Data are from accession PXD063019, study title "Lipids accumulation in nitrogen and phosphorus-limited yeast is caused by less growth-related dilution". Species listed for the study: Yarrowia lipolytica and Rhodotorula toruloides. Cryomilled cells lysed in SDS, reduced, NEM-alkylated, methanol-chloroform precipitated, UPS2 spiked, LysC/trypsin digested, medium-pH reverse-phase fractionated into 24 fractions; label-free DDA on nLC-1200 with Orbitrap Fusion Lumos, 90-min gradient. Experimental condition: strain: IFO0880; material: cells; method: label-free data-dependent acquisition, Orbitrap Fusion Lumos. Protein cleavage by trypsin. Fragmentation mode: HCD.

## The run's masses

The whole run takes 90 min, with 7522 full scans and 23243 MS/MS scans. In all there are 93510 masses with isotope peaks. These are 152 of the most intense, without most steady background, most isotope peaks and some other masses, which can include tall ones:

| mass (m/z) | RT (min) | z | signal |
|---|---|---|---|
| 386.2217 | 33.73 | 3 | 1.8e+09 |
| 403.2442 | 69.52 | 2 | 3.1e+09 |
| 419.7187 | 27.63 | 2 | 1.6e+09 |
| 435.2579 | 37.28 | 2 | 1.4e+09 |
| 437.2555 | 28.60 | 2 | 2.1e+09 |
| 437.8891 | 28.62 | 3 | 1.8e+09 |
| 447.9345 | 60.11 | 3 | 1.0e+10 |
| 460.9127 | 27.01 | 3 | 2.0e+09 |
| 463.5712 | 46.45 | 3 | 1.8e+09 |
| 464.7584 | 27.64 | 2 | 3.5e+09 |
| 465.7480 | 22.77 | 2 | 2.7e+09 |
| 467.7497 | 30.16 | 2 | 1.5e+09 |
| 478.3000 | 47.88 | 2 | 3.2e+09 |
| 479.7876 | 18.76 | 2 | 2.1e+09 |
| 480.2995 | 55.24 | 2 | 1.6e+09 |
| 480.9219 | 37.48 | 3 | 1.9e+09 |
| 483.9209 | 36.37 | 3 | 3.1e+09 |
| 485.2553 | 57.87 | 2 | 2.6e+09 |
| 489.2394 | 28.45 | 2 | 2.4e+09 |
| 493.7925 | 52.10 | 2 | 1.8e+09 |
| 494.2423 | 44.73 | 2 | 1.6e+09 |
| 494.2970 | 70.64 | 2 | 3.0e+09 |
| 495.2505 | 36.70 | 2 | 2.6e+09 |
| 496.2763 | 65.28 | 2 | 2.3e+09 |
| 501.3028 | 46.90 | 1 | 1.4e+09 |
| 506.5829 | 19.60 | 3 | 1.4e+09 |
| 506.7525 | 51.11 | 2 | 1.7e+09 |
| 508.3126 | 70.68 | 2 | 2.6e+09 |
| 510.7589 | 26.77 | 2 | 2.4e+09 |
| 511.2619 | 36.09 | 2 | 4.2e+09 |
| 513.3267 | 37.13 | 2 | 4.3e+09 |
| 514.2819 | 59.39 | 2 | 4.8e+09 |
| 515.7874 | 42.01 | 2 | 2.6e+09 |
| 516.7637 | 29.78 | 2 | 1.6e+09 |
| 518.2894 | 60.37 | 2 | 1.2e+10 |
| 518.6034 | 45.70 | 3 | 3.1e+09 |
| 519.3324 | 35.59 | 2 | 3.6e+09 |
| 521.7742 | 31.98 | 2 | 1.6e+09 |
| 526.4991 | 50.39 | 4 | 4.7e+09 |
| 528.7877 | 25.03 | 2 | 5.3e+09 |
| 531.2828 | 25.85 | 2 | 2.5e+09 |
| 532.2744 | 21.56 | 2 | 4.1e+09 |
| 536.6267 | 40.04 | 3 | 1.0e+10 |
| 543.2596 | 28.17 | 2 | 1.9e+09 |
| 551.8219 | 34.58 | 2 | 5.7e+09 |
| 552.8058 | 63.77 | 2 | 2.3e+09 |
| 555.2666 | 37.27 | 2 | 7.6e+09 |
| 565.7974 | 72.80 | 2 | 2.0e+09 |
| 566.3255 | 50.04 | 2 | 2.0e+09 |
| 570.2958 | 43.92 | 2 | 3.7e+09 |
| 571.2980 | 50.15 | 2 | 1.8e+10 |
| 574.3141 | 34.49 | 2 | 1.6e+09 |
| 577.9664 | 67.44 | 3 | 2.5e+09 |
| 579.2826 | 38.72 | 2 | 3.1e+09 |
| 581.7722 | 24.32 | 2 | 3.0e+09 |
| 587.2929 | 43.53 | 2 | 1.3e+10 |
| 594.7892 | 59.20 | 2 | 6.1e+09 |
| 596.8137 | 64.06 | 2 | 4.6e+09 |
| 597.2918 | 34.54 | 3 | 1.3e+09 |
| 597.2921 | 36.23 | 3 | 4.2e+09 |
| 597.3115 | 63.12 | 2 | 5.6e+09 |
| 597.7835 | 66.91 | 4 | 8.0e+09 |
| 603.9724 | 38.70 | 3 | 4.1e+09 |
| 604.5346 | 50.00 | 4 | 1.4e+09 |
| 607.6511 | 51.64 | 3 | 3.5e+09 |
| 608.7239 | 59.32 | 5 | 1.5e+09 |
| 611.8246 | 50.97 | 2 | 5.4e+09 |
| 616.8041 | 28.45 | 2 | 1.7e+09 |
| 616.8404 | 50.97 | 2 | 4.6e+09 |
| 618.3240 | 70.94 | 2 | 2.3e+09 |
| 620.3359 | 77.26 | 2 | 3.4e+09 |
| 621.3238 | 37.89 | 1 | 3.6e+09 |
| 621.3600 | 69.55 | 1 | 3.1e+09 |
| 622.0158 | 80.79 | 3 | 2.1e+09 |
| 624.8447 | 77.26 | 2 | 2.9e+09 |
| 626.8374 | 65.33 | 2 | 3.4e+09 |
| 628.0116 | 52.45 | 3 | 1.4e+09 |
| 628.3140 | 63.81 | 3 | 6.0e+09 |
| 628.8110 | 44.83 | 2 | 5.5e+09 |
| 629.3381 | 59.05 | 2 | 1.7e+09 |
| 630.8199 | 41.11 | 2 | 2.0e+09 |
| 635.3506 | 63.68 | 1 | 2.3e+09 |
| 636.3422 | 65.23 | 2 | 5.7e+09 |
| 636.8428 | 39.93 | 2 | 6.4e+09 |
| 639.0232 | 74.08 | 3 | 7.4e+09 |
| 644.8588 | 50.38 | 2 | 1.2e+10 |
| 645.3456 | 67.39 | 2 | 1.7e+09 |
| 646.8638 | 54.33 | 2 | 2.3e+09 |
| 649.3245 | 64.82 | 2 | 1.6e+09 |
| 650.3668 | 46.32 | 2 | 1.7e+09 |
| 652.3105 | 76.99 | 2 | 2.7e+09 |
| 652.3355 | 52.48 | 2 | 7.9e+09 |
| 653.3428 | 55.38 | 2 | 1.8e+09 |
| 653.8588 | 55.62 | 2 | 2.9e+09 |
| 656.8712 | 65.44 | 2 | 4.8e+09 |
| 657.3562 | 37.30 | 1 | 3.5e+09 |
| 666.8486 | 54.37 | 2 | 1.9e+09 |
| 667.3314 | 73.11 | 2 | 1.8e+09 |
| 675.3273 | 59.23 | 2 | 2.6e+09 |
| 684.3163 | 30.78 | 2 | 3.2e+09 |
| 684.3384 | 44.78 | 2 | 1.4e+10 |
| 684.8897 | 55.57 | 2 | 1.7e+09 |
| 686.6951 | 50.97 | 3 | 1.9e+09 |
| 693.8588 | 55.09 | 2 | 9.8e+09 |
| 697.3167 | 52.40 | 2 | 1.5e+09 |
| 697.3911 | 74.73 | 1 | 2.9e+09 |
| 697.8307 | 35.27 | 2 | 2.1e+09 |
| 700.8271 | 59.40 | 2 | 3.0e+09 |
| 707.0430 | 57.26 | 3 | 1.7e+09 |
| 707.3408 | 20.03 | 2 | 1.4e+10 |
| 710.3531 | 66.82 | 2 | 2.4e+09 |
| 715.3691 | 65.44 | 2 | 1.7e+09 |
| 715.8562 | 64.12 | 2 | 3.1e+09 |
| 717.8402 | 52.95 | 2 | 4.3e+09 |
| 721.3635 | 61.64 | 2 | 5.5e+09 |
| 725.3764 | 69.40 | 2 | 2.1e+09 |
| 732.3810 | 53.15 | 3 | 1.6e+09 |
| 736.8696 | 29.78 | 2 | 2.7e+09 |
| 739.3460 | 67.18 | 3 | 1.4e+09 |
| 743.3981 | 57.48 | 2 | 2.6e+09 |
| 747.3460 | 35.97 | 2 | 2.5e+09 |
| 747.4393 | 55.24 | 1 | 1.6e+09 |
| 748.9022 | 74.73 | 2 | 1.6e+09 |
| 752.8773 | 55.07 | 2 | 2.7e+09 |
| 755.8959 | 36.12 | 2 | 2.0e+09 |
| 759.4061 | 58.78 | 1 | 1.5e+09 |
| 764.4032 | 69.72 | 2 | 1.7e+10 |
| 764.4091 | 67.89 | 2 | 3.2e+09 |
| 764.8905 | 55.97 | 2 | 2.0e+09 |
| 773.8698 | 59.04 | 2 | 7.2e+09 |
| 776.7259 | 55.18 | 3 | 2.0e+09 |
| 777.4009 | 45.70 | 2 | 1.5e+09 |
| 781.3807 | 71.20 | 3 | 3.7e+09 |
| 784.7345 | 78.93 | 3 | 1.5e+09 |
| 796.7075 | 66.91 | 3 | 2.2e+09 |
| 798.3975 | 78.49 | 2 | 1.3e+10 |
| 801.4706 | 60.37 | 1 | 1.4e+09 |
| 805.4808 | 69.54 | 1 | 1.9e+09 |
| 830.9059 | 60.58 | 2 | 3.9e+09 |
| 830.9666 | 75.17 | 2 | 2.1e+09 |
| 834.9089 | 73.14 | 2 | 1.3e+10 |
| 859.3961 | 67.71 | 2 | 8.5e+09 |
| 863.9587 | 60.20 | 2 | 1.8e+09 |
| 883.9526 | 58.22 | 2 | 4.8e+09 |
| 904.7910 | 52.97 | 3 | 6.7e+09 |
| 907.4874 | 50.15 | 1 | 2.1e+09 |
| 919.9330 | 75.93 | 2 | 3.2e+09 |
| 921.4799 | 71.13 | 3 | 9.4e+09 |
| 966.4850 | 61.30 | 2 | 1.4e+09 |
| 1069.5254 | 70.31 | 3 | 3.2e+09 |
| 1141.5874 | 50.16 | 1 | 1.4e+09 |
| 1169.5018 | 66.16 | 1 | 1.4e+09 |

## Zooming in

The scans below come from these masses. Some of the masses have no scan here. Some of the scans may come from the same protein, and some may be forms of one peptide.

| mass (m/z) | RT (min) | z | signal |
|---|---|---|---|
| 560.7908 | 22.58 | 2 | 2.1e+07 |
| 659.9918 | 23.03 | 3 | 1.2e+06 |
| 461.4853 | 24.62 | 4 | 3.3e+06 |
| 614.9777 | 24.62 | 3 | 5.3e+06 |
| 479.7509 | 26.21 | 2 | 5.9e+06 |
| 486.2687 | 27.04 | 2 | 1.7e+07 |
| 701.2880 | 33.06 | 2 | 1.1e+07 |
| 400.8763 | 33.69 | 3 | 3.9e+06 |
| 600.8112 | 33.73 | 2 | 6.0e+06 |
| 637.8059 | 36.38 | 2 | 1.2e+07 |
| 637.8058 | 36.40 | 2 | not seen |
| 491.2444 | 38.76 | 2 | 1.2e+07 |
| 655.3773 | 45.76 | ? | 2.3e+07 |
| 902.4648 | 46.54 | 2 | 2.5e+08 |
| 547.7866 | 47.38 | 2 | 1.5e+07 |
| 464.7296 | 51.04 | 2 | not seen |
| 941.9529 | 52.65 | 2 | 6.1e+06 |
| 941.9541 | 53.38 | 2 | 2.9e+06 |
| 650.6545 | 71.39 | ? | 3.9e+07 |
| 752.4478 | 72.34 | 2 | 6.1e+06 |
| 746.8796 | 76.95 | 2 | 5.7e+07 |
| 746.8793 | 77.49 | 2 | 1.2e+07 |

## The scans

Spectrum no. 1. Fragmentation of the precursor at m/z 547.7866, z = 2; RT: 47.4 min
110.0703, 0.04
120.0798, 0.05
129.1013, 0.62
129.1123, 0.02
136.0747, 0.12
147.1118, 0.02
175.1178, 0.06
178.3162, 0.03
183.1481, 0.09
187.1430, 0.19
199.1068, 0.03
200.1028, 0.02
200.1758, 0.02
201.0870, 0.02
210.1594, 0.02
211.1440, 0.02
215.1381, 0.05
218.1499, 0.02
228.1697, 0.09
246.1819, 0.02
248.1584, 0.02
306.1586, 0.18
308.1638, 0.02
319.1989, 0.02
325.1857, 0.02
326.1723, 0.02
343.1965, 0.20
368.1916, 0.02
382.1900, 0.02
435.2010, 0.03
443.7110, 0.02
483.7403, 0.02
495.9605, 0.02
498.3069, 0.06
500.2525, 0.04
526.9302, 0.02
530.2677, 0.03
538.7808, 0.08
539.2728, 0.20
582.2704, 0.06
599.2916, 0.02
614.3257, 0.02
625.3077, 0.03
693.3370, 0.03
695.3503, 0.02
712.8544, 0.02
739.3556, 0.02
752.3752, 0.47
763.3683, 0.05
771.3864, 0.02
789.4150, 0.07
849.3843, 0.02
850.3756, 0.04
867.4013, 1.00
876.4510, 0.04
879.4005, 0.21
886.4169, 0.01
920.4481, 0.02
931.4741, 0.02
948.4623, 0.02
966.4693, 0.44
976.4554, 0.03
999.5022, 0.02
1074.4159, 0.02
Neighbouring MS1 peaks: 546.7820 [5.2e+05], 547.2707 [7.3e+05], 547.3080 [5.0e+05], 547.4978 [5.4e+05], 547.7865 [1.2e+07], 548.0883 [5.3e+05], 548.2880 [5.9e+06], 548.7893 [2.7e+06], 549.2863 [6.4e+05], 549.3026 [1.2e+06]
Annotation:
m/z 175.1178: y1 +R
m/z 306.1586: y2 +M
m/z 435.2010: y3 +E
m/z 582.2704: y4 +F
m/z 695.3503: y5 +I
m/z 752.3752: y6 +G
m/z 867.4013: y7 +N(deam)
m/z 966.4693: y8 +V
m/z 483.7403: y8 2+
m/z 228.1697: b2 +KV
m/z 343.1965: b3 +N(deam)
m/z 789.4150: b7
m/z 920.4481: b8 +M
m/z 849.3843: y7-H2O
m/z 850.3756: y7-NH3
m/z 948.4623: y8-H2O
m/z 210.1594: b2-H2O
m/z 211.1440: b2-NH3
m/z 325.1857: b3-H2O
m/z 326.1723: b3-NH3
m/z 200.1758: a2
m/z 538.7808: precursor-H2O 2+
m/z 539.2728: precursor-NH3 2+
m/z 120.0798: imm. F
m/z 129.1123: imm. R
Shortlist:
1. KVN(deam)GIFEMR: 0.99
Protein: SCP2 sterol-binding domain containing protein (Rt10032_c06g2874, A0A511KER3)

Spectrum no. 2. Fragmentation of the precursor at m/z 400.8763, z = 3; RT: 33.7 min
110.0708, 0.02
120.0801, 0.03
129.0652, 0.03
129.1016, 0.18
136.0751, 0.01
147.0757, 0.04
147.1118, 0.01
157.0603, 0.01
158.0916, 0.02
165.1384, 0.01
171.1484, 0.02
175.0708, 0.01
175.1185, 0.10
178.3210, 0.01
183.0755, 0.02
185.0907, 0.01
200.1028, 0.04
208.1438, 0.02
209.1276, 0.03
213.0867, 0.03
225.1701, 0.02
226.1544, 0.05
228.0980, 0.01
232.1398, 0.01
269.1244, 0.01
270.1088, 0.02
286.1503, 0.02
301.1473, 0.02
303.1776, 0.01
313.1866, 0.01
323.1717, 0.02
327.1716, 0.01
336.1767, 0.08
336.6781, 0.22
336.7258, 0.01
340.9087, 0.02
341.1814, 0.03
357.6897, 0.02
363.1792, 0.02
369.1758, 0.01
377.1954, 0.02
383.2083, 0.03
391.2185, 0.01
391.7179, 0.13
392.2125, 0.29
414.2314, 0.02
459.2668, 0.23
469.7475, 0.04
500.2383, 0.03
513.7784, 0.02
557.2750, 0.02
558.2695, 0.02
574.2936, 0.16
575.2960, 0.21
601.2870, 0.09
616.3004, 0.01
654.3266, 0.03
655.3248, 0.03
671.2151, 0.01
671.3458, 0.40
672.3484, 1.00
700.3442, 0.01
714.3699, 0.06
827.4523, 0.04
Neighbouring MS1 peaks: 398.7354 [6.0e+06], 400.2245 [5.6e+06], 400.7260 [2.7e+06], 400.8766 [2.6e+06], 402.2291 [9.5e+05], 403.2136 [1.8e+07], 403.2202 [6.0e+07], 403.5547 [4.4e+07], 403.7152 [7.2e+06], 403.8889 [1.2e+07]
Annotation:
m/z 175.1185: y1 +R
m/z 232.1398: y2 +G
m/z 363.1792: y3 +M
m/z 500.2383: y4 +H
m/z 601.2870: y5 +T
m/z 301.1473: y5 2+
m/z 714.3699: y6 +I
m/z 357.6897: y6 2+
m/z 827.4523: y7 +L
m/z 414.2314: y7 2+
m/z 513.7784: y9 2+ +AQ
m/z 175.0708: b2 +SS
m/z 158.0916: y1-NH3
m/z 469.7475: y8-NH3 2+
m/z 157.0603: b2-H2O
m/z 228.0980: b3-H2O
m/z 147.0757: a2
m/z 110.0708: imm. H
Shortlist:
1. SSAQLITHMGR: 0.90
Protein: FGENESH: predicted gene_7.362 protein (FGENESH: predicted gene_7.362, A0A0K3CLN0)

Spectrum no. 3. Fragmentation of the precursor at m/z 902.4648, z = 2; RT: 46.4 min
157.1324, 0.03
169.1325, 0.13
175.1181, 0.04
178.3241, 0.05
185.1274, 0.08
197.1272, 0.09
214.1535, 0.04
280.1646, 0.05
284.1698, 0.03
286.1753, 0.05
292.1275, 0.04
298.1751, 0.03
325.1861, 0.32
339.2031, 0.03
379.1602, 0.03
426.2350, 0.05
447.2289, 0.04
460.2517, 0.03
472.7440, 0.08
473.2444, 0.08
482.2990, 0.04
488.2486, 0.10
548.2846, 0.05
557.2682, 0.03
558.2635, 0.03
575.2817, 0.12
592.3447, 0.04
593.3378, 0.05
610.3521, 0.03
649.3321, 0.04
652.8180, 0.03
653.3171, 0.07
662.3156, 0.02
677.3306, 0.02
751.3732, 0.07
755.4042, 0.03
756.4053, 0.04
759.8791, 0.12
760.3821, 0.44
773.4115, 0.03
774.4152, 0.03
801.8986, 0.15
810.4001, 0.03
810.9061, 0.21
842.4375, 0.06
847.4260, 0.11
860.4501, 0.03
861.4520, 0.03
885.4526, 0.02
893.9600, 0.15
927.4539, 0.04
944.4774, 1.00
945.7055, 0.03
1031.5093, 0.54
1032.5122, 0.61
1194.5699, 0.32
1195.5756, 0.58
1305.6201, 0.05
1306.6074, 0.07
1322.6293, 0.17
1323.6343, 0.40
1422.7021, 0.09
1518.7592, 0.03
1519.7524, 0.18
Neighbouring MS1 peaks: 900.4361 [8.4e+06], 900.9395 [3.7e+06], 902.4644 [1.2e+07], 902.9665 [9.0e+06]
Annotation:
m/z 175.1181: y1 +R
m/z 447.2289: y4 +NSA
m/z 548.2846: y5 +T
m/z 649.3321: y6 +T
m/z 847.4260: y8 +PT
m/z 944.4774: y9 +P
m/z 472.7440: y9 2+
m/z 1031.5093: y10 +S
m/z 1194.5699: y11 +Y
m/z 1322.6293: y12 +Q
m/z 1518.7592: y14 +PV
m/z 759.8791: y14 2+
m/z 810.4001: y15 2+ +T
m/z 185.1274: b2 +LA
m/z 286.1753: b3 +T
m/z 482.2990: b5 +PV
m/z 610.3521: b6 +Q
m/z 773.4115: b7 +Y
m/z 860.4501: b8 +S
m/z 927.4539: y9-NH3
m/z 1305.6201: y12-NH3
m/z 652.8180: y12-H2O 2+
m/z 751.3732: y14-NH3 2+
m/z 801.8986: y15-NH3 2+
m/z 592.3447: b6-H2O
m/z 755.4042: b7-H2O
m/z 842.4375: b8-H2O
m/z 157.1324: a2
m/z 893.9600: precursor-NH3 2+
m/z 169.1325: internal PV-CO
m/z 197.1272: internal PV
m/z 280.1646: internal TPV-H2O
m/z 292.1275: internal QY
m/z 298.1751: internal TPV
m/z 325.1861: internal PVQ
m/z 379.1602: internal QYS
m/z 426.2350: internal TPVQ
m/z 488.2486: internal PVQY
m/z 575.2817: internal PVQYS
m/z 473.2444: y9 2+ isotope
m/z 861.4520: b8 isotope
m/z 1032.5122: y10 isotope
Shortlist:
1. LATPVQYSPPTTTNSAR: 0.99
Protein: Bi-functional protein secreted alpha-amylase/dextrinase (AAT19DRAFT_8903, A0A2T0AII7)

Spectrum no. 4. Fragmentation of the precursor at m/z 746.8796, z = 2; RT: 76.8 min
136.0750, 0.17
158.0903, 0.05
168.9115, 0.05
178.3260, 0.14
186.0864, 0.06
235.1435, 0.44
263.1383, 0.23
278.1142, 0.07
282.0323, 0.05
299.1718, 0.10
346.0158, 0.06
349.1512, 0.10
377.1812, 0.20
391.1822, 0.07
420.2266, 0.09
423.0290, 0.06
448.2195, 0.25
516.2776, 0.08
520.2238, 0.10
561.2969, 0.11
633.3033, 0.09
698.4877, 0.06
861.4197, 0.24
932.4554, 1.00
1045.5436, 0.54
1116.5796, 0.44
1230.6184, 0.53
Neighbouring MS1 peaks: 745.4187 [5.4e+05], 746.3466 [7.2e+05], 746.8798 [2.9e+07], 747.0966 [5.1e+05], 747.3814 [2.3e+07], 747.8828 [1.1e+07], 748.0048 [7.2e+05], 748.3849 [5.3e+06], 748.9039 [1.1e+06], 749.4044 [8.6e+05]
Annotation:
m/z 391.1822: y3 +DEK
m/z 520.2238: y4 +E
m/z 633.3033: y5 +L
m/z 861.4197: y7 +DI
m/z 932.4554: y8 +A
m/z 1045.5436: y9 +I
m/z 1116.5796: y10 +A
m/z 1230.6184: y11 +N
m/z 263.1383: b2 +VY
m/z 377.1812: b3 +N
m/z 448.2195: b4 +A
m/z 561.2969: b5 +I
m/z 235.1435: a2
m/z 420.2266: a4
m/z 158.0903: internal NA-CO
m/z 186.0864: internal NA
m/z 278.1142: internal YN
m/z 299.1718: internal NAI
m/z 349.1512: internal YNA
m/z 136.0750: imm. Y
Shortlist:
1. VYNAIADILEDEK: 0.99
Protein: Peroxidase (FGENESH: predicted gene_3.362, A0A0K3CBX9)

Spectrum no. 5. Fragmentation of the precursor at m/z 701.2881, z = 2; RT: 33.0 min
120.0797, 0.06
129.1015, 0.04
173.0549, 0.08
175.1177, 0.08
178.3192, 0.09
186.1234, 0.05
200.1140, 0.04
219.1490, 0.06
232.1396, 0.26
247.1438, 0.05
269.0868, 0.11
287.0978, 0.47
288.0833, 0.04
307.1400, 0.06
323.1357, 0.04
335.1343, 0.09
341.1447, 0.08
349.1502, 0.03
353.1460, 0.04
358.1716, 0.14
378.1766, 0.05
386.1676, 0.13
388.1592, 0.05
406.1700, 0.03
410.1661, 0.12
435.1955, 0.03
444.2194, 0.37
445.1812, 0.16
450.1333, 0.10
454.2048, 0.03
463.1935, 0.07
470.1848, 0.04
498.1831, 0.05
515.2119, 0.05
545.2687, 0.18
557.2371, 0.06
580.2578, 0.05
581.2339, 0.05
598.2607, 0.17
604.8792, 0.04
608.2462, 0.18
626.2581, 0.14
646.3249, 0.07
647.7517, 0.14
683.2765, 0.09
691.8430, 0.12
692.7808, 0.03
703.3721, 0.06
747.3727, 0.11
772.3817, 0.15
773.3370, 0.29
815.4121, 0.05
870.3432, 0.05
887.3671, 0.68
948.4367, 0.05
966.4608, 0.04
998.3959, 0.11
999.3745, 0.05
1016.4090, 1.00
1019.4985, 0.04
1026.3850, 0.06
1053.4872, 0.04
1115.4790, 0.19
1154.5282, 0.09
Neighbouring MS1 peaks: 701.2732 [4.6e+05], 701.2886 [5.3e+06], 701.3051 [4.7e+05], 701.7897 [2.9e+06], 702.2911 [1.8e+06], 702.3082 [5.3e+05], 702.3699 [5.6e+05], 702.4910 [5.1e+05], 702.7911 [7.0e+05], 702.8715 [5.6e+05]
Annotation:
m/z 175.1177: y1 +R
m/z 232.1396: y2 +G
m/z 444.2194: y4 +PD
m/z 545.2687: y5 +T
m/z 887.3671: y7 +NC(nem)
m/z 1016.4090: y8 +E
m/z 1115.4790: y9 +V
m/z 173.0549: b2 +DG
m/z 287.0978: b3 +N
m/z 386.1676: b4 +V
m/z 515.2119: b5 +E
m/z 870.3432: y7-NH3
m/z 998.3959: y8-H2O
m/z 999.3745: y8-NH3
m/z 269.0868: b3-H2O
m/z 498.1831: b5-NH3
m/z 358.1716: a4
m/z 692.7808: precursor-NH3 2+
Shortlist:
1. DGNVENC(nem)TPDGR: 0.99
Protein: Peroxidase (FGENESH: predicted gene_3.362, A0A0K3CBX9)

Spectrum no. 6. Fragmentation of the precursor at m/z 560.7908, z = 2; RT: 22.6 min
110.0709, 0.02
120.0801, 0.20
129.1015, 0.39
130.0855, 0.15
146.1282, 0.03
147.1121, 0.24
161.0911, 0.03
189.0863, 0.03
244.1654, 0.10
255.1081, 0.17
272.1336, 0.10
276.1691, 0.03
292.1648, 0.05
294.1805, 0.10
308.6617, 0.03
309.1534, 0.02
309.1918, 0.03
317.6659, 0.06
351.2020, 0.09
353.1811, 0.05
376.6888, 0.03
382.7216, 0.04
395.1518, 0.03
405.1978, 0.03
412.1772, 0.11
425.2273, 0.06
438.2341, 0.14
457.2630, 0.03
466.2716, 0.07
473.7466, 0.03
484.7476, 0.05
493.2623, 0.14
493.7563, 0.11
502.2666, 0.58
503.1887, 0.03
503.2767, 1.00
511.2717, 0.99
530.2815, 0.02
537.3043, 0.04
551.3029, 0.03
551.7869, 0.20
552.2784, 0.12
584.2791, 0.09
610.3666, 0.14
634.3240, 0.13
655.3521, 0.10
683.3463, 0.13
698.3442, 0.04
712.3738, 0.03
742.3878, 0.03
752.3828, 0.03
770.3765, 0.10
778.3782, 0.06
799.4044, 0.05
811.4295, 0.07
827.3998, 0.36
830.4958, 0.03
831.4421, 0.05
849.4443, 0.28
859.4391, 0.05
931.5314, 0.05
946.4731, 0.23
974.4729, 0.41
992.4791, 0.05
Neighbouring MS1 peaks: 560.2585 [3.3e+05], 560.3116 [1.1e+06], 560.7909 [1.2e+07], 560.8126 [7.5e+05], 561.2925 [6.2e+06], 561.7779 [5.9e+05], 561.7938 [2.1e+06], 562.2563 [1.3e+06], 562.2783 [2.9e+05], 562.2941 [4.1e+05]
Annotation:
m/z 147.1121: y1 +K
m/z 294.1805: y2 +F
m/z 351.2020: y3 +G
m/z 438.2341: y4 +S
m/z 537.3043: y5 +V
m/z 752.3828: y7 +SQ
m/z 849.4443: y8 +P
m/z 425.2273: y8 2+
m/z 503.2767: y9 2+ +R
m/z 272.1336: b2 +DR
m/z 584.2791: b5 +PSQ
m/z 683.3463: b6 +V
m/z 770.3765: b7 +S
m/z 827.3998: b8 +G
m/z 974.4729: b9 +F
m/z 129.1015: y1-H2O
m/z 130.0855: y1-NH3
m/z 276.1691: y2-H2O
m/z 831.4421: y8-H2O
m/z 255.1081: b2-NH3
m/z 376.6888: b7-H2O 2+
m/z 405.1978: b8-H2O 2+
m/z 655.3521: a6
m/z 742.3878: a7
m/z 799.4044: a8
m/z 946.4731: a9
m/z 551.7869: precursor-H2O 2+
m/z 552.2784: precursor-NH3 2+
m/z 120.0801: imm. F
Shortlist:
1. DRPSQVSGFK: 0.99
Protein: JmjC domain-containing protein (FGENESH: predicted gene_5.504, A0A0K3CDV1)

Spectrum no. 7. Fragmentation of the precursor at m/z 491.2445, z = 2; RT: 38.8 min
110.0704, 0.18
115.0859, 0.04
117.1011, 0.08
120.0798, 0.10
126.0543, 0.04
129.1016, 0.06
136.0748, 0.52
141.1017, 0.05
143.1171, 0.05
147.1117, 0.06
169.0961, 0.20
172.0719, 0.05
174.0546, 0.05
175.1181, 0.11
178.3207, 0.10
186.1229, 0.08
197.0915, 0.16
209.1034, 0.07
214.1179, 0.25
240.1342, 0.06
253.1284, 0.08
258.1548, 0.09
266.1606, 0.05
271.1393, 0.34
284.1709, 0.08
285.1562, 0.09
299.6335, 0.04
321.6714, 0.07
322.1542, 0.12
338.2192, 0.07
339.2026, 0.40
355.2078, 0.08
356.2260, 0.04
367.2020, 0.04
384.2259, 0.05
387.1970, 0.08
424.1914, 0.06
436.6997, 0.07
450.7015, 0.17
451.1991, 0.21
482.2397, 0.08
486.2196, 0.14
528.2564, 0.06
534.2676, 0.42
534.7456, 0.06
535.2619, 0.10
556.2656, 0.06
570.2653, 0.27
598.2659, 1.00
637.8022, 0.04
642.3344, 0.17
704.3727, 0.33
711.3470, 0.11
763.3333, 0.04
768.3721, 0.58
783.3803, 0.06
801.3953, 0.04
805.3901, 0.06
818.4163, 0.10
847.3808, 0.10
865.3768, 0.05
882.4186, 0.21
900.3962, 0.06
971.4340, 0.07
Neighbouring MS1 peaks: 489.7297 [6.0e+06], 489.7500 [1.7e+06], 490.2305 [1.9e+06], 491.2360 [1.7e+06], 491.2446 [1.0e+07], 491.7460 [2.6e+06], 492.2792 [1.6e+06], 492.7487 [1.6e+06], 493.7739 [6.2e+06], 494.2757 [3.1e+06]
Annotation:
m/z 175.1181: y1 +R
m/z 322.1542: y2 +M(ox)
m/z 451.1991: y3 +E
m/z 598.2659: y4 +F
m/z 299.6335: y4 2+
m/z 711.3470: y5 +I
m/z 768.3721: y6 +G
m/z 882.4186: y7 +N
m/z 214.1179: b2 +VN
m/z 271.1393: b3 +G
m/z 384.2259: b4 +I
m/z 258.1548: y2-CH4SO
m/z 387.1970: y3-CH4SO
m/z 534.2676: y4-CH4SO
m/z 704.3727: y6-CH4SO
m/z 818.4163: y7-CH4SO
m/z 865.3768: y7-NH3
m/z 197.0915: b2-NH3
m/z 253.1284: b3-H2O
m/z 367.2020: b4-NH3
m/z 642.3344: b6-H2O
m/z 186.1229: a2
m/z 356.2260: a4
m/z 482.2397: precursor-H2O 2+
m/z 172.0719: internal NG
m/z 285.1562: internal NGI
m/z 120.0798: imm. F
Shortlist:
1. VNGIFEM(ox)R: 0.99
Protein: SCP2 sterol-binding domain containing protein (Rt10032_c06g2874, A0A511KER3)

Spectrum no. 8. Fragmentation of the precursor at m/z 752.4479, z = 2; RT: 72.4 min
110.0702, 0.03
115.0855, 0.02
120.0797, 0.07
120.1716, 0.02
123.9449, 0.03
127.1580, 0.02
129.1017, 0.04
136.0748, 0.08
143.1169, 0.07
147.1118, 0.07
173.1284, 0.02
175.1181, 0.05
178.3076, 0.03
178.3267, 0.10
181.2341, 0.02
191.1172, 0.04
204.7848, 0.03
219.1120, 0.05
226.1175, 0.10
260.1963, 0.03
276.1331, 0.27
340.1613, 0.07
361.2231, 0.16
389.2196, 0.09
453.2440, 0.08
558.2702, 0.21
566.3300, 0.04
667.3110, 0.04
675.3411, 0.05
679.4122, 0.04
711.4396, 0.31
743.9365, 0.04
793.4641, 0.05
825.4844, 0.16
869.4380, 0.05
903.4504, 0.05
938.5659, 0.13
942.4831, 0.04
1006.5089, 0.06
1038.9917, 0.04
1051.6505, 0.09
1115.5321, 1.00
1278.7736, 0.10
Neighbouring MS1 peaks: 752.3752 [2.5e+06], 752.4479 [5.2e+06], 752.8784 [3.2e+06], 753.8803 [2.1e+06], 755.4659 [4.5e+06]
Annotation:
m/z 147.1118: y1 +K
m/z 260.1963: y2 +L
m/z 711.4396: y7
m/z 825.4844: y8 +N
m/z 938.5659: y9 +L
m/z 1051.6505: y10 +L
m/z 1278.7736: y12 +NL
m/z 226.1175: b2 +PQ
m/z 340.1613: b3 +N
m/z 453.2440: b4 +L
m/z 566.3300: b5 +L
m/z 679.4122: b6 +L
m/z 793.4641: b7 +N
m/z 129.1017: y1-H2O
m/z 743.9365: precursor-NH3 2+
Shortlist:
1. PQNLLLNPPTGVLK: 0.99
Protein: BY PROTMAP: gi|472586288|gb|EMS23816.1| glycogen synthase kinase 3 beta [Rhodosporidium toruloides NP11] (FGENESH: predicted gene_12.171, A0A0K3CNT7)

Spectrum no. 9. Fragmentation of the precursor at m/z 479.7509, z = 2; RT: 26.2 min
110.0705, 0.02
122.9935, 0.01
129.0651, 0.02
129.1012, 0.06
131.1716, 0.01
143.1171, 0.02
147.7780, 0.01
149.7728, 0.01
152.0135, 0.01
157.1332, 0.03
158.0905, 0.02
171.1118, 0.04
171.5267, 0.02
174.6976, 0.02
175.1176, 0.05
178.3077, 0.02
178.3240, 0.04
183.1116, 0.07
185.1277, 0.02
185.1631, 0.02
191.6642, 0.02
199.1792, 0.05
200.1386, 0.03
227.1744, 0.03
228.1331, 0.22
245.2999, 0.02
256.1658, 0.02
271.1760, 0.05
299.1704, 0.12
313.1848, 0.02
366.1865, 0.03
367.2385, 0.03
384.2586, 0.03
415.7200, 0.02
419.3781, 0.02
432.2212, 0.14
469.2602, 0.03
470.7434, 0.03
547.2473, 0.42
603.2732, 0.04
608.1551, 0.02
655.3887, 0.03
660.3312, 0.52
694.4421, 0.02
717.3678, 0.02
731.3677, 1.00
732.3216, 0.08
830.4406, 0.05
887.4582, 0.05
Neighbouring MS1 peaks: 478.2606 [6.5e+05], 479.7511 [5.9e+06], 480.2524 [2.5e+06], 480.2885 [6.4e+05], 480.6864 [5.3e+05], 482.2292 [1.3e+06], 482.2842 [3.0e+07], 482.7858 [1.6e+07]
Annotation:
m/z 175.1176: y1 +R
m/z 432.2212: y3 +QE
m/z 547.2473: y4 +D
m/z 660.3312: y5 +L
m/z 731.3677: y6 +A
m/z 366.1865: y6 2+
m/z 830.4406: y7 +V
m/z 415.7200: y7 2+
m/z 887.4582: y8 +G
m/z 129.0651: b2 +AG
m/z 228.1331: b3 +V
m/z 299.1704: b4 +A
m/z 158.0905: y1-NH3
m/z 200.1386: a3
m/z 271.1760: a4
m/z 470.7434: precursor-H2O 2+
m/z 143.1171: internal VA-CO
m/z 157.1332: internal AL-CO
m/z 171.1118: internal VA
m/z 185.1277: internal AL
Shortlist:
1. AGVALDQER: 0.99
Protein: Uncharacterized protein (AAT19DRAFT_12309, A0A2T0AFV3)

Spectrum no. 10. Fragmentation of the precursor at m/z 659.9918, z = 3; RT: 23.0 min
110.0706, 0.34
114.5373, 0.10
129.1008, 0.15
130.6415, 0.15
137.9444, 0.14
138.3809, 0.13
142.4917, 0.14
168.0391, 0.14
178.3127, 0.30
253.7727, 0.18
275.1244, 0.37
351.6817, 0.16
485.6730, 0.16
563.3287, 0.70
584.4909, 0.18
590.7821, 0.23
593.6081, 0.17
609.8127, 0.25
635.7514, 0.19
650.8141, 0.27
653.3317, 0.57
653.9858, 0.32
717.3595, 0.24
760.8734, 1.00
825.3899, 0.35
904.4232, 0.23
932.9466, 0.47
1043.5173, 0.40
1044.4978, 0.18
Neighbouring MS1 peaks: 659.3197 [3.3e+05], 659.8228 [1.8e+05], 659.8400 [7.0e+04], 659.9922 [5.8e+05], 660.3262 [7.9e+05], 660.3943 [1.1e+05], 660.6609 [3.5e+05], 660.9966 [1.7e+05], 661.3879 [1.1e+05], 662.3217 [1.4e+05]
Annotation:
m/z 563.3287: y5
m/z 609.8127: y12 2+
m/z 653.3317: y13 2+ +S
m/z 717.3595: y14 2+ +Q
m/z 760.8734: y15 2+ +S
m/z 825.3899: y16 2+ +E
m/z 904.4232: y18 2+ +SA
m/z 932.9466: y19 2+ +G
m/z 1043.5173: y10-NH3
m/z 653.9858: precursor-H2O 3+
m/z 110.0706: imm. H
Shortlist:
1. IGSAESQSSATSATHPPPPR: 0.90
Protein: Uncharacterized protein (AAT19DRAFT_15753, A0A2T0A4V2)

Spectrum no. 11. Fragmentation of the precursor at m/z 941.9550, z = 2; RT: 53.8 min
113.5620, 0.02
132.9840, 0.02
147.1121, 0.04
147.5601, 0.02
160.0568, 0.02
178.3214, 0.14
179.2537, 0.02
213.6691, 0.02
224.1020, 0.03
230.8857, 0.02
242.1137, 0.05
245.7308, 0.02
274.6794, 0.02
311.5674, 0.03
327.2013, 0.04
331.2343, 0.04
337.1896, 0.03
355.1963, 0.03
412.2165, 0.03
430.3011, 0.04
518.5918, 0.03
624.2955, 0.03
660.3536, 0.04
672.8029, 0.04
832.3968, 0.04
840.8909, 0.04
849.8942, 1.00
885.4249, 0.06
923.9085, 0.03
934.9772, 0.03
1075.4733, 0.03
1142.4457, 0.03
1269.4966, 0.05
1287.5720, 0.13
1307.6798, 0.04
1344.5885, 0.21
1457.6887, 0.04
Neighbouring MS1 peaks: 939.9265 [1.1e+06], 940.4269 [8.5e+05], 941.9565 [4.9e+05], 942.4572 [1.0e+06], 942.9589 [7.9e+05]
Annotation:
m/z 147.1121: y1 +K
m/z 331.2343: y3 +AI
m/z 430.3011: y4 +V
m/z 660.3536: y6 +DD
m/z 832.3968: y8 +GD
m/z 1075.4733: y10 +NE
m/z 1287.5720: y12 +PD
m/z 1344.5885: y13 +G
m/z 672.8029: y13 2+
m/z 1457.6887: y14 +L
m/z 849.8942: y17 2+ +PGS
m/z 885.4249: y18 2+ +A
m/z 840.8909: y17-H2O 2+
m/z 224.1020: internal PGS-H2O
m/z 242.1137: internal PGS
m/z 355.1963: internal PGSL
m/z 412.2165: internal PGSLG
Shortlist:
1. LAPGSLGPDNEGDDDVAIK: 0.99
Protein: BY PROTMAP: gi|472586288|gb|EMS23816.1| glycogen synthase kinase 3 beta [Rhodosporidium toruloides NP11] (FGENESH: predicted gene_12.171, A0A0K3CNT7)

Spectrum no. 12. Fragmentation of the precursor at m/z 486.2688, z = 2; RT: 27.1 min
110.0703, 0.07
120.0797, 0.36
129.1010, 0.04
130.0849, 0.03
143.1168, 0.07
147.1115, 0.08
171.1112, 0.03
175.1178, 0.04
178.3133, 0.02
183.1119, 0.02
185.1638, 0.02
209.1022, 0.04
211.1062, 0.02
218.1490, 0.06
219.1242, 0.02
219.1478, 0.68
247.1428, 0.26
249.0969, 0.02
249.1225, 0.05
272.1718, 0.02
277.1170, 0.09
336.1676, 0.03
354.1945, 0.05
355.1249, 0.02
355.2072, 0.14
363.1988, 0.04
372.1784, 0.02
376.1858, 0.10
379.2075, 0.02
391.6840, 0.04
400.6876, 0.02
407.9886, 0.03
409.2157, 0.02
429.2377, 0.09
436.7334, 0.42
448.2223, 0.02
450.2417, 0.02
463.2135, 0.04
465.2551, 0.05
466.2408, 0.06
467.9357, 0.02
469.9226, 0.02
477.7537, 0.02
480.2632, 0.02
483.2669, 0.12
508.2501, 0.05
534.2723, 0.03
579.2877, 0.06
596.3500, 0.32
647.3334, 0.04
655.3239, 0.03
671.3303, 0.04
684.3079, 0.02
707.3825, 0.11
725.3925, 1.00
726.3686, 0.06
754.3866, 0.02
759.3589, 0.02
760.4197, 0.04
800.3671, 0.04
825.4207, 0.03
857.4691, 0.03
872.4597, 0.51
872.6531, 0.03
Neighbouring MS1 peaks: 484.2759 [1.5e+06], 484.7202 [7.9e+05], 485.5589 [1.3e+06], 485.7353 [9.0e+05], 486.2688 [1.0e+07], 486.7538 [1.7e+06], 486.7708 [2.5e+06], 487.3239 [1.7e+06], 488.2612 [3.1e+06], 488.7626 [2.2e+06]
Annotation:
m/z 147.1115: y1 +K
m/z 218.1490: y2 +A
m/z 355.2072: y3 +H
m/z 483.2669: y4 +Q
m/z 596.3500: y5 +I
m/z 725.3925: y6 +E
m/z 363.1988: y6 2+
m/z 872.4597: y7 +F
m/z 436.7334: y7 2+
m/z 247.1428: b2 +VF
m/z 376.1858: b3 +E
m/z 754.3866: b6 +IQH
m/z 825.4207: b7 +A
m/z 129.1010: y1-H2O
m/z 130.0849: y1-NH3
m/z 465.2551: y4-H2O
m/z 466.2408: y4-NH3
m/z 707.3825: y6-H2O
m/z 354.1945: y6-H2O 2+
m/z 219.1478: a2
m/z 477.7537: precursor-NH3 2+
m/z 209.1022: internal HA
m/z 249.1225: internal FE-CO
m/z 277.1170: internal FE
m/z 379.2075: internal IQH
m/z 450.2417: internal IQHA
m/z 508.2501: internal EIQH
m/z 110.0703: imm. H
m/z 120.0797: imm. F
Shortlist:
1. VFEIQHAK: 0.99
Protein: chitin synthase (FGENESH: predicted gene_6.57, A0A0K3CC35)

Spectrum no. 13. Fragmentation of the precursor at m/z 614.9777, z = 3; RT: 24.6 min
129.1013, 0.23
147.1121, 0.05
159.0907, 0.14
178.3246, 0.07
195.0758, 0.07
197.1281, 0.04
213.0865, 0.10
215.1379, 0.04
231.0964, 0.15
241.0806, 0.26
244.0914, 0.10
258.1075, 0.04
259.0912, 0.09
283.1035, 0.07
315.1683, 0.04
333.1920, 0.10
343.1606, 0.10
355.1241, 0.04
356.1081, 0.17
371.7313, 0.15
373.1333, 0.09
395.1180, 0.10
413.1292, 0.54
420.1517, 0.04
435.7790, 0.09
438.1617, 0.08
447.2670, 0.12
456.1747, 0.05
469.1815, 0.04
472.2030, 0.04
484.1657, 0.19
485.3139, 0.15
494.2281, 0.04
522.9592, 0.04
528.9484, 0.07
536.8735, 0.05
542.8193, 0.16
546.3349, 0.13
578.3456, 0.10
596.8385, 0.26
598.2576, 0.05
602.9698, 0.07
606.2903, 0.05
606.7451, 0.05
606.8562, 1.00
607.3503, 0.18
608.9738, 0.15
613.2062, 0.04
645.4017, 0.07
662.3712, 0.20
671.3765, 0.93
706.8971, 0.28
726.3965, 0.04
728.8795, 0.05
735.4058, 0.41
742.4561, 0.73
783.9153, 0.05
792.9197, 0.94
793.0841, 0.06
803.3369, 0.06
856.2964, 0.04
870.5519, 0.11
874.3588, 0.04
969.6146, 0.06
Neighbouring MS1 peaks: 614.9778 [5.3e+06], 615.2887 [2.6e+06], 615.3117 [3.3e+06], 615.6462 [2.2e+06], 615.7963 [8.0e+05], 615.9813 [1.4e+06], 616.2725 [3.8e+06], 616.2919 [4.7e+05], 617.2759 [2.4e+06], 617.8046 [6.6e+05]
Annotation:
m/z 147.1121: y1 +K
m/z 447.2670: y4 +SGR
m/z 546.3349: y5 +V
m/z 645.4017: y6 +V
m/z 742.4561: y7 +P
m/z 371.7313: y7 2+
m/z 870.5519: y8 +K
m/z 435.7790: y8 2+
m/z 969.6146: y9 +V
m/z 485.3139: y9 2+
m/z 578.3456: y11 2+ +AD
m/z 606.8562: y12 2+ +G
m/z 671.3765: y13 2+ +E
m/z 706.8971: y14 2+ +A
m/z 735.4058: y15 2+ +G
m/z 792.9197: y16 2+ +D
m/z 528.9484: y16 3+
m/z 259.0912: b2 +EE
m/z 129.1013: y1-H2O
m/z 662.3712: y13-H2O 2+
m/z 726.3965: y15-H2O 2+
m/z 783.9153: y16-H2O 2+
m/z 241.0806: b2-H2O
m/z 356.1081: b3-H2O
m/z 413.1292: b4-H2O
m/z 484.1657: b5-H2O
m/z 613.2062: b6-H2O
m/z 856.2964: b9-H2O
m/z 231.0964: a2
m/z 608.9738: precursor-H2O 3+
m/z 197.1281: internal PV
m/z 244.0914: internal DGA
m/z 258.1075: internal GAE
m/z 343.1606: internal GADV
m/z 373.1333: internal EDGA
Shortlist:
1. EEDGAEGADVKPVVSGRK: 0.99
Protein: chitin synthase (FGENESH: predicted gene_6.57, A0A0K3CC35)

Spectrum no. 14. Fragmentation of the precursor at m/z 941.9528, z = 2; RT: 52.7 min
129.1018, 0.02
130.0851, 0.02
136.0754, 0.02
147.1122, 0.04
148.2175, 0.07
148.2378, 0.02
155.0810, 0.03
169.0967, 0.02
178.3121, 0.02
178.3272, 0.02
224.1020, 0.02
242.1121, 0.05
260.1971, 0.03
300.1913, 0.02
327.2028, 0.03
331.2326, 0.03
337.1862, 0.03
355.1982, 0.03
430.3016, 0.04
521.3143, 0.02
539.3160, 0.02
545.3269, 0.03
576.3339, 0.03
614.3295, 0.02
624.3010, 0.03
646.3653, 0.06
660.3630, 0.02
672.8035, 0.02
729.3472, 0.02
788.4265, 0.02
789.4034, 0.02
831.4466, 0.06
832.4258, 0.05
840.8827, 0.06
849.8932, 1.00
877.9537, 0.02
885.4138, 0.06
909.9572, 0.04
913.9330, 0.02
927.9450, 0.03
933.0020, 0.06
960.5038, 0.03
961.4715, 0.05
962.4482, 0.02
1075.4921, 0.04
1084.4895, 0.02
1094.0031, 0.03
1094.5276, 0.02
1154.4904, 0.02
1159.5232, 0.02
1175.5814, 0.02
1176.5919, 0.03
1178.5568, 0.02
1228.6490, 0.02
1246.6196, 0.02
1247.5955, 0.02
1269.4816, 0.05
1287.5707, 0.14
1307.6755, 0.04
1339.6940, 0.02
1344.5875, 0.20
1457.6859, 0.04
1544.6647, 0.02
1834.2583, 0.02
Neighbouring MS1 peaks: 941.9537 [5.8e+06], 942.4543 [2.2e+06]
The same precursor as scan 11. The peaks in common include scan 11's y6, y10, y12, y13, y13 2+, y14, y17 2+ and y18 2+.
Annotation:
m/z 147.1122: y1 +K
m/z 260.1971: y2 +I
m/z 331.2326: y3 +A
m/z 430.3016: y4 +V
m/z 545.3269: y5 +D
m/z 660.3630: y6 +D
m/z 1075.4921: y10
m/z 1287.5707: y12 +PD
m/z 1344.5875: y13 +G
m/z 672.8035: y13 2+
m/z 1457.6859: y14 +L
m/z 729.3472: y14 2+
m/z 849.8932: y17 2+ +PGS
m/z 885.4138: y18 2+ +A
m/z 539.3160: b6
m/z 129.1018: y1-H2O
m/z 130.0851: y1-NH3
m/z 840.8827: y17-H2O 2+
m/z 521.3143: b6-H2O
m/z 155.0810: internal PG
m/z 169.0967: internal AP
m/z 224.1020: internal PGS-H2O
m/z 242.1121: internal PGS
m/z 355.1982: internal PGSL
Shortlist:
1. LAPGSLGPDNEGDDDVAIK: 0.99
Protein: BY PROTMAP: gi|472586288|gb|EMS23816.1| glycogen synthase kinase 3 beta [Rhodosporidium toruloides NP11] (FGENESH: predicted gene_12.171, A0A0K3CNT7)

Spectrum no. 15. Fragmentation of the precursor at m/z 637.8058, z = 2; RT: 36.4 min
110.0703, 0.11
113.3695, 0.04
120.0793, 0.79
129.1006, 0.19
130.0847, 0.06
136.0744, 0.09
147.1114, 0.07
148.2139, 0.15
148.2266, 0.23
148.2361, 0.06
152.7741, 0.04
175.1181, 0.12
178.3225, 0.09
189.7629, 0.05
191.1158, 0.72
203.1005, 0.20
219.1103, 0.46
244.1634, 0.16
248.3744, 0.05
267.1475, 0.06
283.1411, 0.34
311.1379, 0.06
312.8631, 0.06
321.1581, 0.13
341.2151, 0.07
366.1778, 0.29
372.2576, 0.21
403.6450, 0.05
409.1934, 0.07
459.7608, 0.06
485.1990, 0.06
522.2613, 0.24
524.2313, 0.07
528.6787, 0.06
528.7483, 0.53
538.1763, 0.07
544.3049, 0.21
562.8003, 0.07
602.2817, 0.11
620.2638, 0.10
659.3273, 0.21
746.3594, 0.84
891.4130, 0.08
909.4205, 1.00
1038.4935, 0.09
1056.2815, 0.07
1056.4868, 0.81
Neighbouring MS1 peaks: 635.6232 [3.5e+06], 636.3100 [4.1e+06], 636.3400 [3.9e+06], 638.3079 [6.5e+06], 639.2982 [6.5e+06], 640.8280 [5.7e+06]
Annotation:
m/z 147.1114: y1 +K
m/z 244.1634: y2 +P
m/z 372.2576: y3 +K
m/z 544.3049: y5 +GD
m/z 659.3273: y6 +N(deam)
m/z 746.3594: y7 +S
m/z 909.4205: y8 +Y
m/z 1056.4868: y9 +F
m/z 528.7483: y9 2+
m/z 602.2817: y10 2+ +F
m/z 219.1103: b2 +AF
m/z 366.1778: b3 +F
m/z 129.1006: y1-H2O
m/z 130.0847: y1-NH3
m/z 891.4130: y8-H2O
m/z 191.1158: a2
m/z 283.1411: internal FY-CO
m/z 311.1379: internal FY
m/z 120.0793: imm. F
m/z 136.0744: imm. Y
Shortlist:
1. AFFYSN(deam)GDKPK: 0.99
Protein: BY PROTMAP: gi|472586288|gb|EMS23816.1| glycogen synthase kinase 3 beta [Rhodosporidium toruloides NP11] (FGENESH: predicted gene_12.171, A0A0K3CNT7)

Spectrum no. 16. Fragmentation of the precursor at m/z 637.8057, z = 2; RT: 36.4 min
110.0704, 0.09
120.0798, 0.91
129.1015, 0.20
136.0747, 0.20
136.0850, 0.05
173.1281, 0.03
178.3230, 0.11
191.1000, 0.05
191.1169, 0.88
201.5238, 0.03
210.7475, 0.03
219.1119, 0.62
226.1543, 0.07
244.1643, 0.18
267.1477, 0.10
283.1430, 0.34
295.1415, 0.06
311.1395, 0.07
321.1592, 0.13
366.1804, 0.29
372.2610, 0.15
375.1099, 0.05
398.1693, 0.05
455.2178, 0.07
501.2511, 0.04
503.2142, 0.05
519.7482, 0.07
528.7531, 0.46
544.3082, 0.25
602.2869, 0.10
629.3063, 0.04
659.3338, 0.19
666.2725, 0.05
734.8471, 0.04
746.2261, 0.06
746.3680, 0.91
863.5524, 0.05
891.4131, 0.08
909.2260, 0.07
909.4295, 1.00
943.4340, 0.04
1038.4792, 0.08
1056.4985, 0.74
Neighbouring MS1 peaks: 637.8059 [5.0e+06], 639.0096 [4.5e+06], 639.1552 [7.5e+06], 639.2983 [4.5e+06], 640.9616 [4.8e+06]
Same precursor as scan 15 and at about the same time. Recurring here: scan 15's y3, y5, y6, y7, y8, y9, y9 2+ and y10 2+.
Annotation:
m/z 244.1643: y2 +PK
m/z 372.2610: y3 +K
m/z 544.3082: y5 +GD
m/z 659.3338: y6 +N(deam)
m/z 746.3680: y7 +S
m/z 909.4295: y8 +Y
m/z 455.2178: y8 2+
m/z 1056.4985: y9 +F
m/z 528.7531: y9 2+
m/z 602.2869: y10 2+ +F
m/z 219.1119: b2 +AF
m/z 366.1804: b3 +F
m/z 129.1015: y1-H2O
m/z 226.1543: y2-H2O
m/z 891.4131: y8-H2O
m/z 1038.4792: y9-H2O
m/z 519.7482: y9-H2O 2+
m/z 191.1169: a2
m/z 267.1477: internal FF-CO
m/z 283.1430: internal FY-CO
m/z 295.1415: internal FF
m/z 311.1395: internal FY
m/z 398.1693: internal FYS
m/z 120.0798: imm. F
m/z 136.0747: imm. Y
Shortlist:
1. AFFYSN(deam)GDKPK: 0.99
Protein: BY PROTMAP: gi|472586288|gb|EMS23816.1| glycogen synthase kinase 3 beta [Rhodosporidium toruloides NP11] (FGENESH: predicted gene_12.171, A0A0K3CNT7)

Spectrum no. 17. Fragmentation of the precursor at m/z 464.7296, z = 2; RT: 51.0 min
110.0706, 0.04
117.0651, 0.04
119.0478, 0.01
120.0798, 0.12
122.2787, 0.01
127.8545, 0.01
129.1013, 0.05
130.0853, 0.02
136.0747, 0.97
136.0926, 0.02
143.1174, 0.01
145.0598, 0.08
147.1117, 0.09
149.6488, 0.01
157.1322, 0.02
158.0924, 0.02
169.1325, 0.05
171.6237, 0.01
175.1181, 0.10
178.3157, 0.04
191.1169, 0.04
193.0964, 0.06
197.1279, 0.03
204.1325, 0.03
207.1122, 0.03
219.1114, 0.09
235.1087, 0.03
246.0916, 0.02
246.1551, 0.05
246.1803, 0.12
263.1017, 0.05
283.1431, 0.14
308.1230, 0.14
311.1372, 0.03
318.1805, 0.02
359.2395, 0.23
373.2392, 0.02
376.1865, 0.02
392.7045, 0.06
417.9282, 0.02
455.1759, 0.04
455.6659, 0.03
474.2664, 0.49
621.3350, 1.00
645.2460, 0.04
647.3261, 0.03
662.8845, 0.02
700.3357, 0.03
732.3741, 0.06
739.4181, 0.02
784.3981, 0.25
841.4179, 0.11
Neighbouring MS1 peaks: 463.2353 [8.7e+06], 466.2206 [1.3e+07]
Annotation:
m/z 175.1181: y1 +R
m/z 246.1551: y2 +A
m/z 359.2395: y3 +L
m/z 474.2664: y4 +D
m/z 621.3350: y5 +F
m/z 784.3981: y6 +Y
m/z 392.7045: y6 2+
m/z 841.4179: y7 +G
m/z 145.0598: b2 +SG
m/z 308.1230: b3 +Y
m/z 158.0924: y1-NH3
m/z 117.0651: a2
m/z 235.1087: internal FD-CO
m/z 263.1017: internal FD
m/z 283.1431: internal YF-CO
m/z 311.1372: internal YF
m/z 376.1865: internal FDL
m/z 120.0798: imm. F
m/z 136.0747: imm. Y
Shortlist:
1. SGYFDLAR: 0.99
Protein: Vacuolar ATPase assembly protein VMA22 (FGENESH: predicted gene_3.282, A0A0K3CBP9)

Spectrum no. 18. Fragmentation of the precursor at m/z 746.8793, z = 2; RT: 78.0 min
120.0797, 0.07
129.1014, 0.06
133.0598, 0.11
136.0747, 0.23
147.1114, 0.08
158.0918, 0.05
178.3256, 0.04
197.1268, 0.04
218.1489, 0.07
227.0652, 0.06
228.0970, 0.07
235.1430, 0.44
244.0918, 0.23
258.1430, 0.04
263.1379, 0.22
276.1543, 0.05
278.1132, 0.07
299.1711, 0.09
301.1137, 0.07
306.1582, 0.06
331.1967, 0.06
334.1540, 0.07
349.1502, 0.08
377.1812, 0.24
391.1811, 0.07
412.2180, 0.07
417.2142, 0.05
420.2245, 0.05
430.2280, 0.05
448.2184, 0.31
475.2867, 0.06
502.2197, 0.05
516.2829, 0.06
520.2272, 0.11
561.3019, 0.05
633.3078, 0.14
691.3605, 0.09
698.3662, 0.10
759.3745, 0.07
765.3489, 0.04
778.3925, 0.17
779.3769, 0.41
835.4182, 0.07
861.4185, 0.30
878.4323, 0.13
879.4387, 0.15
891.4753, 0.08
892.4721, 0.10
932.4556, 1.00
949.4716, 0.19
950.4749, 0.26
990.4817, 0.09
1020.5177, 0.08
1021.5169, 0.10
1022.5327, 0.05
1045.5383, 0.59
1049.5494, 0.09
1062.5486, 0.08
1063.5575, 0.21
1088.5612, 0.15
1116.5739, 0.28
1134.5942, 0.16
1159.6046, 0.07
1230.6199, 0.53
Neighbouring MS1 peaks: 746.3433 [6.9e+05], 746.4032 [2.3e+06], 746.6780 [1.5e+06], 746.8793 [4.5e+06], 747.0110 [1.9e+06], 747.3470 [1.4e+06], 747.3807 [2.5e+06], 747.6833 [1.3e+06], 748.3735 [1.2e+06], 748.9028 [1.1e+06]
The same precursor as scan 4. Recurring here: that scan's y3, y4, y5, y7, y8, y9, y10 and y11.
Annotation:
m/z 147.1114: y1 +K
m/z 276.1543: y2 +E
m/z 391.1811: y3 +D
m/z 520.2272: y4 +E
m/z 633.3078: y5 +L
m/z 861.4185: y7 +DI
m/z 932.4556: y8 +A
m/z 1045.5383: y9 +I
m/z 1116.5739: y10 +A
m/z 1230.6199: y11 +N
m/z 263.1379: b2 +VY
m/z 377.1812: b3 +N
m/z 448.2184: b4 +A
m/z 561.3019: b5 +I
m/z 129.1014: y1-H2O
m/z 258.1430: y2-H2O
m/z 235.1430: a2
m/z 420.2245: a4
m/z 278.1132: internal YN
m/z 299.1711: internal NAI
m/z 349.1502: internal YNA
m/z 136.0747: imm. Y
Shortlist:
1. VYNAIADILEDEK: 0.99
Protein: Peroxidase (FGENESH: predicted gene_3.362, A0A0K3CBX9)

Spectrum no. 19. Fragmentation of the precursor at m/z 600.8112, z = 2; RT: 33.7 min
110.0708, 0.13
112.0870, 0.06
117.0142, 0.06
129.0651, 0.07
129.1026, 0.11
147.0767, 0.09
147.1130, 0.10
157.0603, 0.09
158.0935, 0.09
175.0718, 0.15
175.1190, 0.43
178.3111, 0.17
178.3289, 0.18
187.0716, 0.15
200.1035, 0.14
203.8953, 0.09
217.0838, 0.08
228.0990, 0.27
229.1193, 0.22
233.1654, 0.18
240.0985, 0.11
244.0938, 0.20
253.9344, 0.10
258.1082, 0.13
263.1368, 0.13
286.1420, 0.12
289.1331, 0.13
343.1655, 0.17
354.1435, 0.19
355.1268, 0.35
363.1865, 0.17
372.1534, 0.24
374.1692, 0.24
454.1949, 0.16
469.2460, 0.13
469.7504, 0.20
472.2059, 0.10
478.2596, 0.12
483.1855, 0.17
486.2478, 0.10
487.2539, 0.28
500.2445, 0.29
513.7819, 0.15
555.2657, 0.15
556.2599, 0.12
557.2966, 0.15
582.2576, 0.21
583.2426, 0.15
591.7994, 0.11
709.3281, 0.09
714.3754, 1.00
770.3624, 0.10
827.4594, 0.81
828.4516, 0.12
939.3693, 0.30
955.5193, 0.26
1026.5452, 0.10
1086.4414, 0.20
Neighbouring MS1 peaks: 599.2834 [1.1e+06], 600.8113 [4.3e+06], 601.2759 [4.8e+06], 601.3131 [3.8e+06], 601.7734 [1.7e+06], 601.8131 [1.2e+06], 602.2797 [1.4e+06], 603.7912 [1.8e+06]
Same neutral mass as scan 2, in a different charge state and at about the same time. The peaks in common include scan 2's b2, y1, y3, y4, y6, y7 and y9 2+.
Annotation:
m/z 175.1190: y1 +R
m/z 363.1865: y3 +MG
m/z 500.2445: y4 +H
m/z 714.3754: y6 +IT
m/z 827.4594: y7 +L
m/z 955.5193: y8 +Q
m/z 478.2596: y8 2+
m/z 1026.5452: y9 +A
m/z 513.7819: y9 2+
m/z 557.2966: y10 2+ +S
m/z 175.0718: b2 +SS
m/z 374.1692: b4 +AQ
m/z 487.2539: b5 +L
m/z 158.0935: y1-NH3
m/z 469.7504: y8-NH3 2+
m/z 157.0603: b2-H2O
m/z 228.0990: b3-H2O
m/z 469.2460: b5-H2O
m/z 147.0767: a2
m/z 591.7994: precursor-H2O 2+
m/z 200.1035: internal AQ
m/z 110.0708: imm. H
m/z 112.0870: imm. R-NH3
Shortlist:
1. SSAQLITHMGR: 0.99
Protein: FGENESH: predicted gene_7.362 protein (FGENESH: predicted gene_7.362, A0A0K3CLN0)

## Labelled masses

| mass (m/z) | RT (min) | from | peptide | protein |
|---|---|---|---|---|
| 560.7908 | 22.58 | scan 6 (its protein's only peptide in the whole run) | DRPSQVSGFK | JmjC domain-containing protein (A0A0K3CDV1) (rests on one peptide) |
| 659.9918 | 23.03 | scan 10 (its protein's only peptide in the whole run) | IGSAESQSSATSATHPPPPR | Uncharacterized protein (A0A2T0A4V2) (rests on one peptide) |
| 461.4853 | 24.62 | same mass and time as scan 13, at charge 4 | EEDGAEGADVKPVVSGRK | chitin synthase (A0A0K3CC35) |
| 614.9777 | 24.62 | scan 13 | EEDGAEGADVKPVVSGRK | chitin synthase (A0A0K3CC35) |
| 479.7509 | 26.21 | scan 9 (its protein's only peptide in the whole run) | AGVALDQER | Uncharacterized protein (A0A2T0AFV3) (rests on one peptide) |
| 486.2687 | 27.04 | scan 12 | VFEIQHAK | chitin synthase (A0A0K3CC35) |
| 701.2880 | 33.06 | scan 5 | DGNVENC(nem)TPDGR | Peroxidase (A0A0K3CBX9) |
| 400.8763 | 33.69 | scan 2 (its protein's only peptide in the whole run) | SSAQLITHMGR | FGENESH: predicted gene_7.362 protein (A0A0K3CLN0) (rests on one peptide) |
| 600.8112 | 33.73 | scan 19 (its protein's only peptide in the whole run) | SSAQLITHMGR | FGENESH: predicted gene_7.362 protein (A0A0K3CLN0) (rests on one peptide) |
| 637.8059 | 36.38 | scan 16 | AFFYSN(deam)GDKPK | BY PROTMAP: gi|472586288|gb|EMS23816.1| glycogen synthase kinase 3 beta [Rhodosporidium toruloides NP11] (A0A0K3CNT7) |
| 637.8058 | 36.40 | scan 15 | AFFYSN(deam)GDKPK | BY PROTMAP: gi|472586288|gb|EMS23816.1| glycogen synthase kinase 3 beta [Rhodosporidium toruloides NP11] (A0A0K3CNT7) |
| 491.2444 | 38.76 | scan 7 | VNGIFEM(ox)R | SCP2 sterol-binding domain containing protein (A0A511KER3) |
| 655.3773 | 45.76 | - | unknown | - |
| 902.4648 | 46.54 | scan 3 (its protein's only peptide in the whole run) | LATPVQYSPPTTTNSAR | Bi-functional protein secreted alpha-amylase/dextrinase (A0A2T0AII7) (rests on one peptide) |
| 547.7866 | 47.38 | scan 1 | KVN(deam)GIFEMR | SCP2 sterol-binding domain containing protein (A0A511KER3) |
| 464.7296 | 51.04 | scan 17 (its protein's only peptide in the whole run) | SGYFDLAR | Vacuolar ATPase assembly protein VMA22 (A0A0K3CBP9) (rests on one peptide) |
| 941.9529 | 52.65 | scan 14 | LAPGSLGPDNEGDDDVAIK | BY PROTMAP: gi|472586288|gb|EMS23816.1| glycogen synthase kinase 3 beta [Rhodosporidium toruloides NP11] (A0A0K3CNT7) |
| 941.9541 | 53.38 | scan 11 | LAPGSLGPDNEGDDDVAIK | BY PROTMAP: gi|472586288|gb|EMS23816.1| glycogen synthase kinase 3 beta [Rhodosporidium toruloides NP11] (A0A0K3CNT7) |
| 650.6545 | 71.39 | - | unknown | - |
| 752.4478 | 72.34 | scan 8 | PQNLLLNPPTGVLK | BY PROTMAP: gi|472586288|gb|EMS23816.1| glycogen synthase kinase 3 beta [Rhodosporidium toruloides NP11] (A0A0K3CNT7) |
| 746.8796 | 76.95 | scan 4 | VYNAIADILEDEK | Peroxidase (A0A0K3CBX9) |
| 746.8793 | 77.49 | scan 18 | VYNAIADILEDEK | Peroxidase (A0A0K3CBX9) |

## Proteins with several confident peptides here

- Scans 1 and 7: 2 peptides of SCP2 sterol-binding domain containing protein (Rt10032_c06g2874, A0A511KER3). These scans cover residues 35-43 of its 126 residues.
- Scans 4, 5 and 18: 2 peptides of Peroxidase (FGENESH: predicted gene_3.362, A0A0K3CBX9). These scans cover residues 91-103 and 199-210 of its 364 residues.
- Scans 8, 11, 14, 15 and 16: 3 peptides of BY PROTMAP: gi|472586288|gb|EMS23816.1| glycogen synthase kinase 3 beta [Rhodosporidium toruloides NP11] (FGENESH: predicted gene_12.171, A0A0K3CNT7). These scans cover residues 180-198, 227-237 and 299-312 of its 524 residues.
- Scans 12 and 13: 2 peptides of chitin synthase (FGENESH: predicted gene_6.57, A0A0K3CC35). These scans cover residues 1335-1342 and 1385-1402 of its 1416 residues.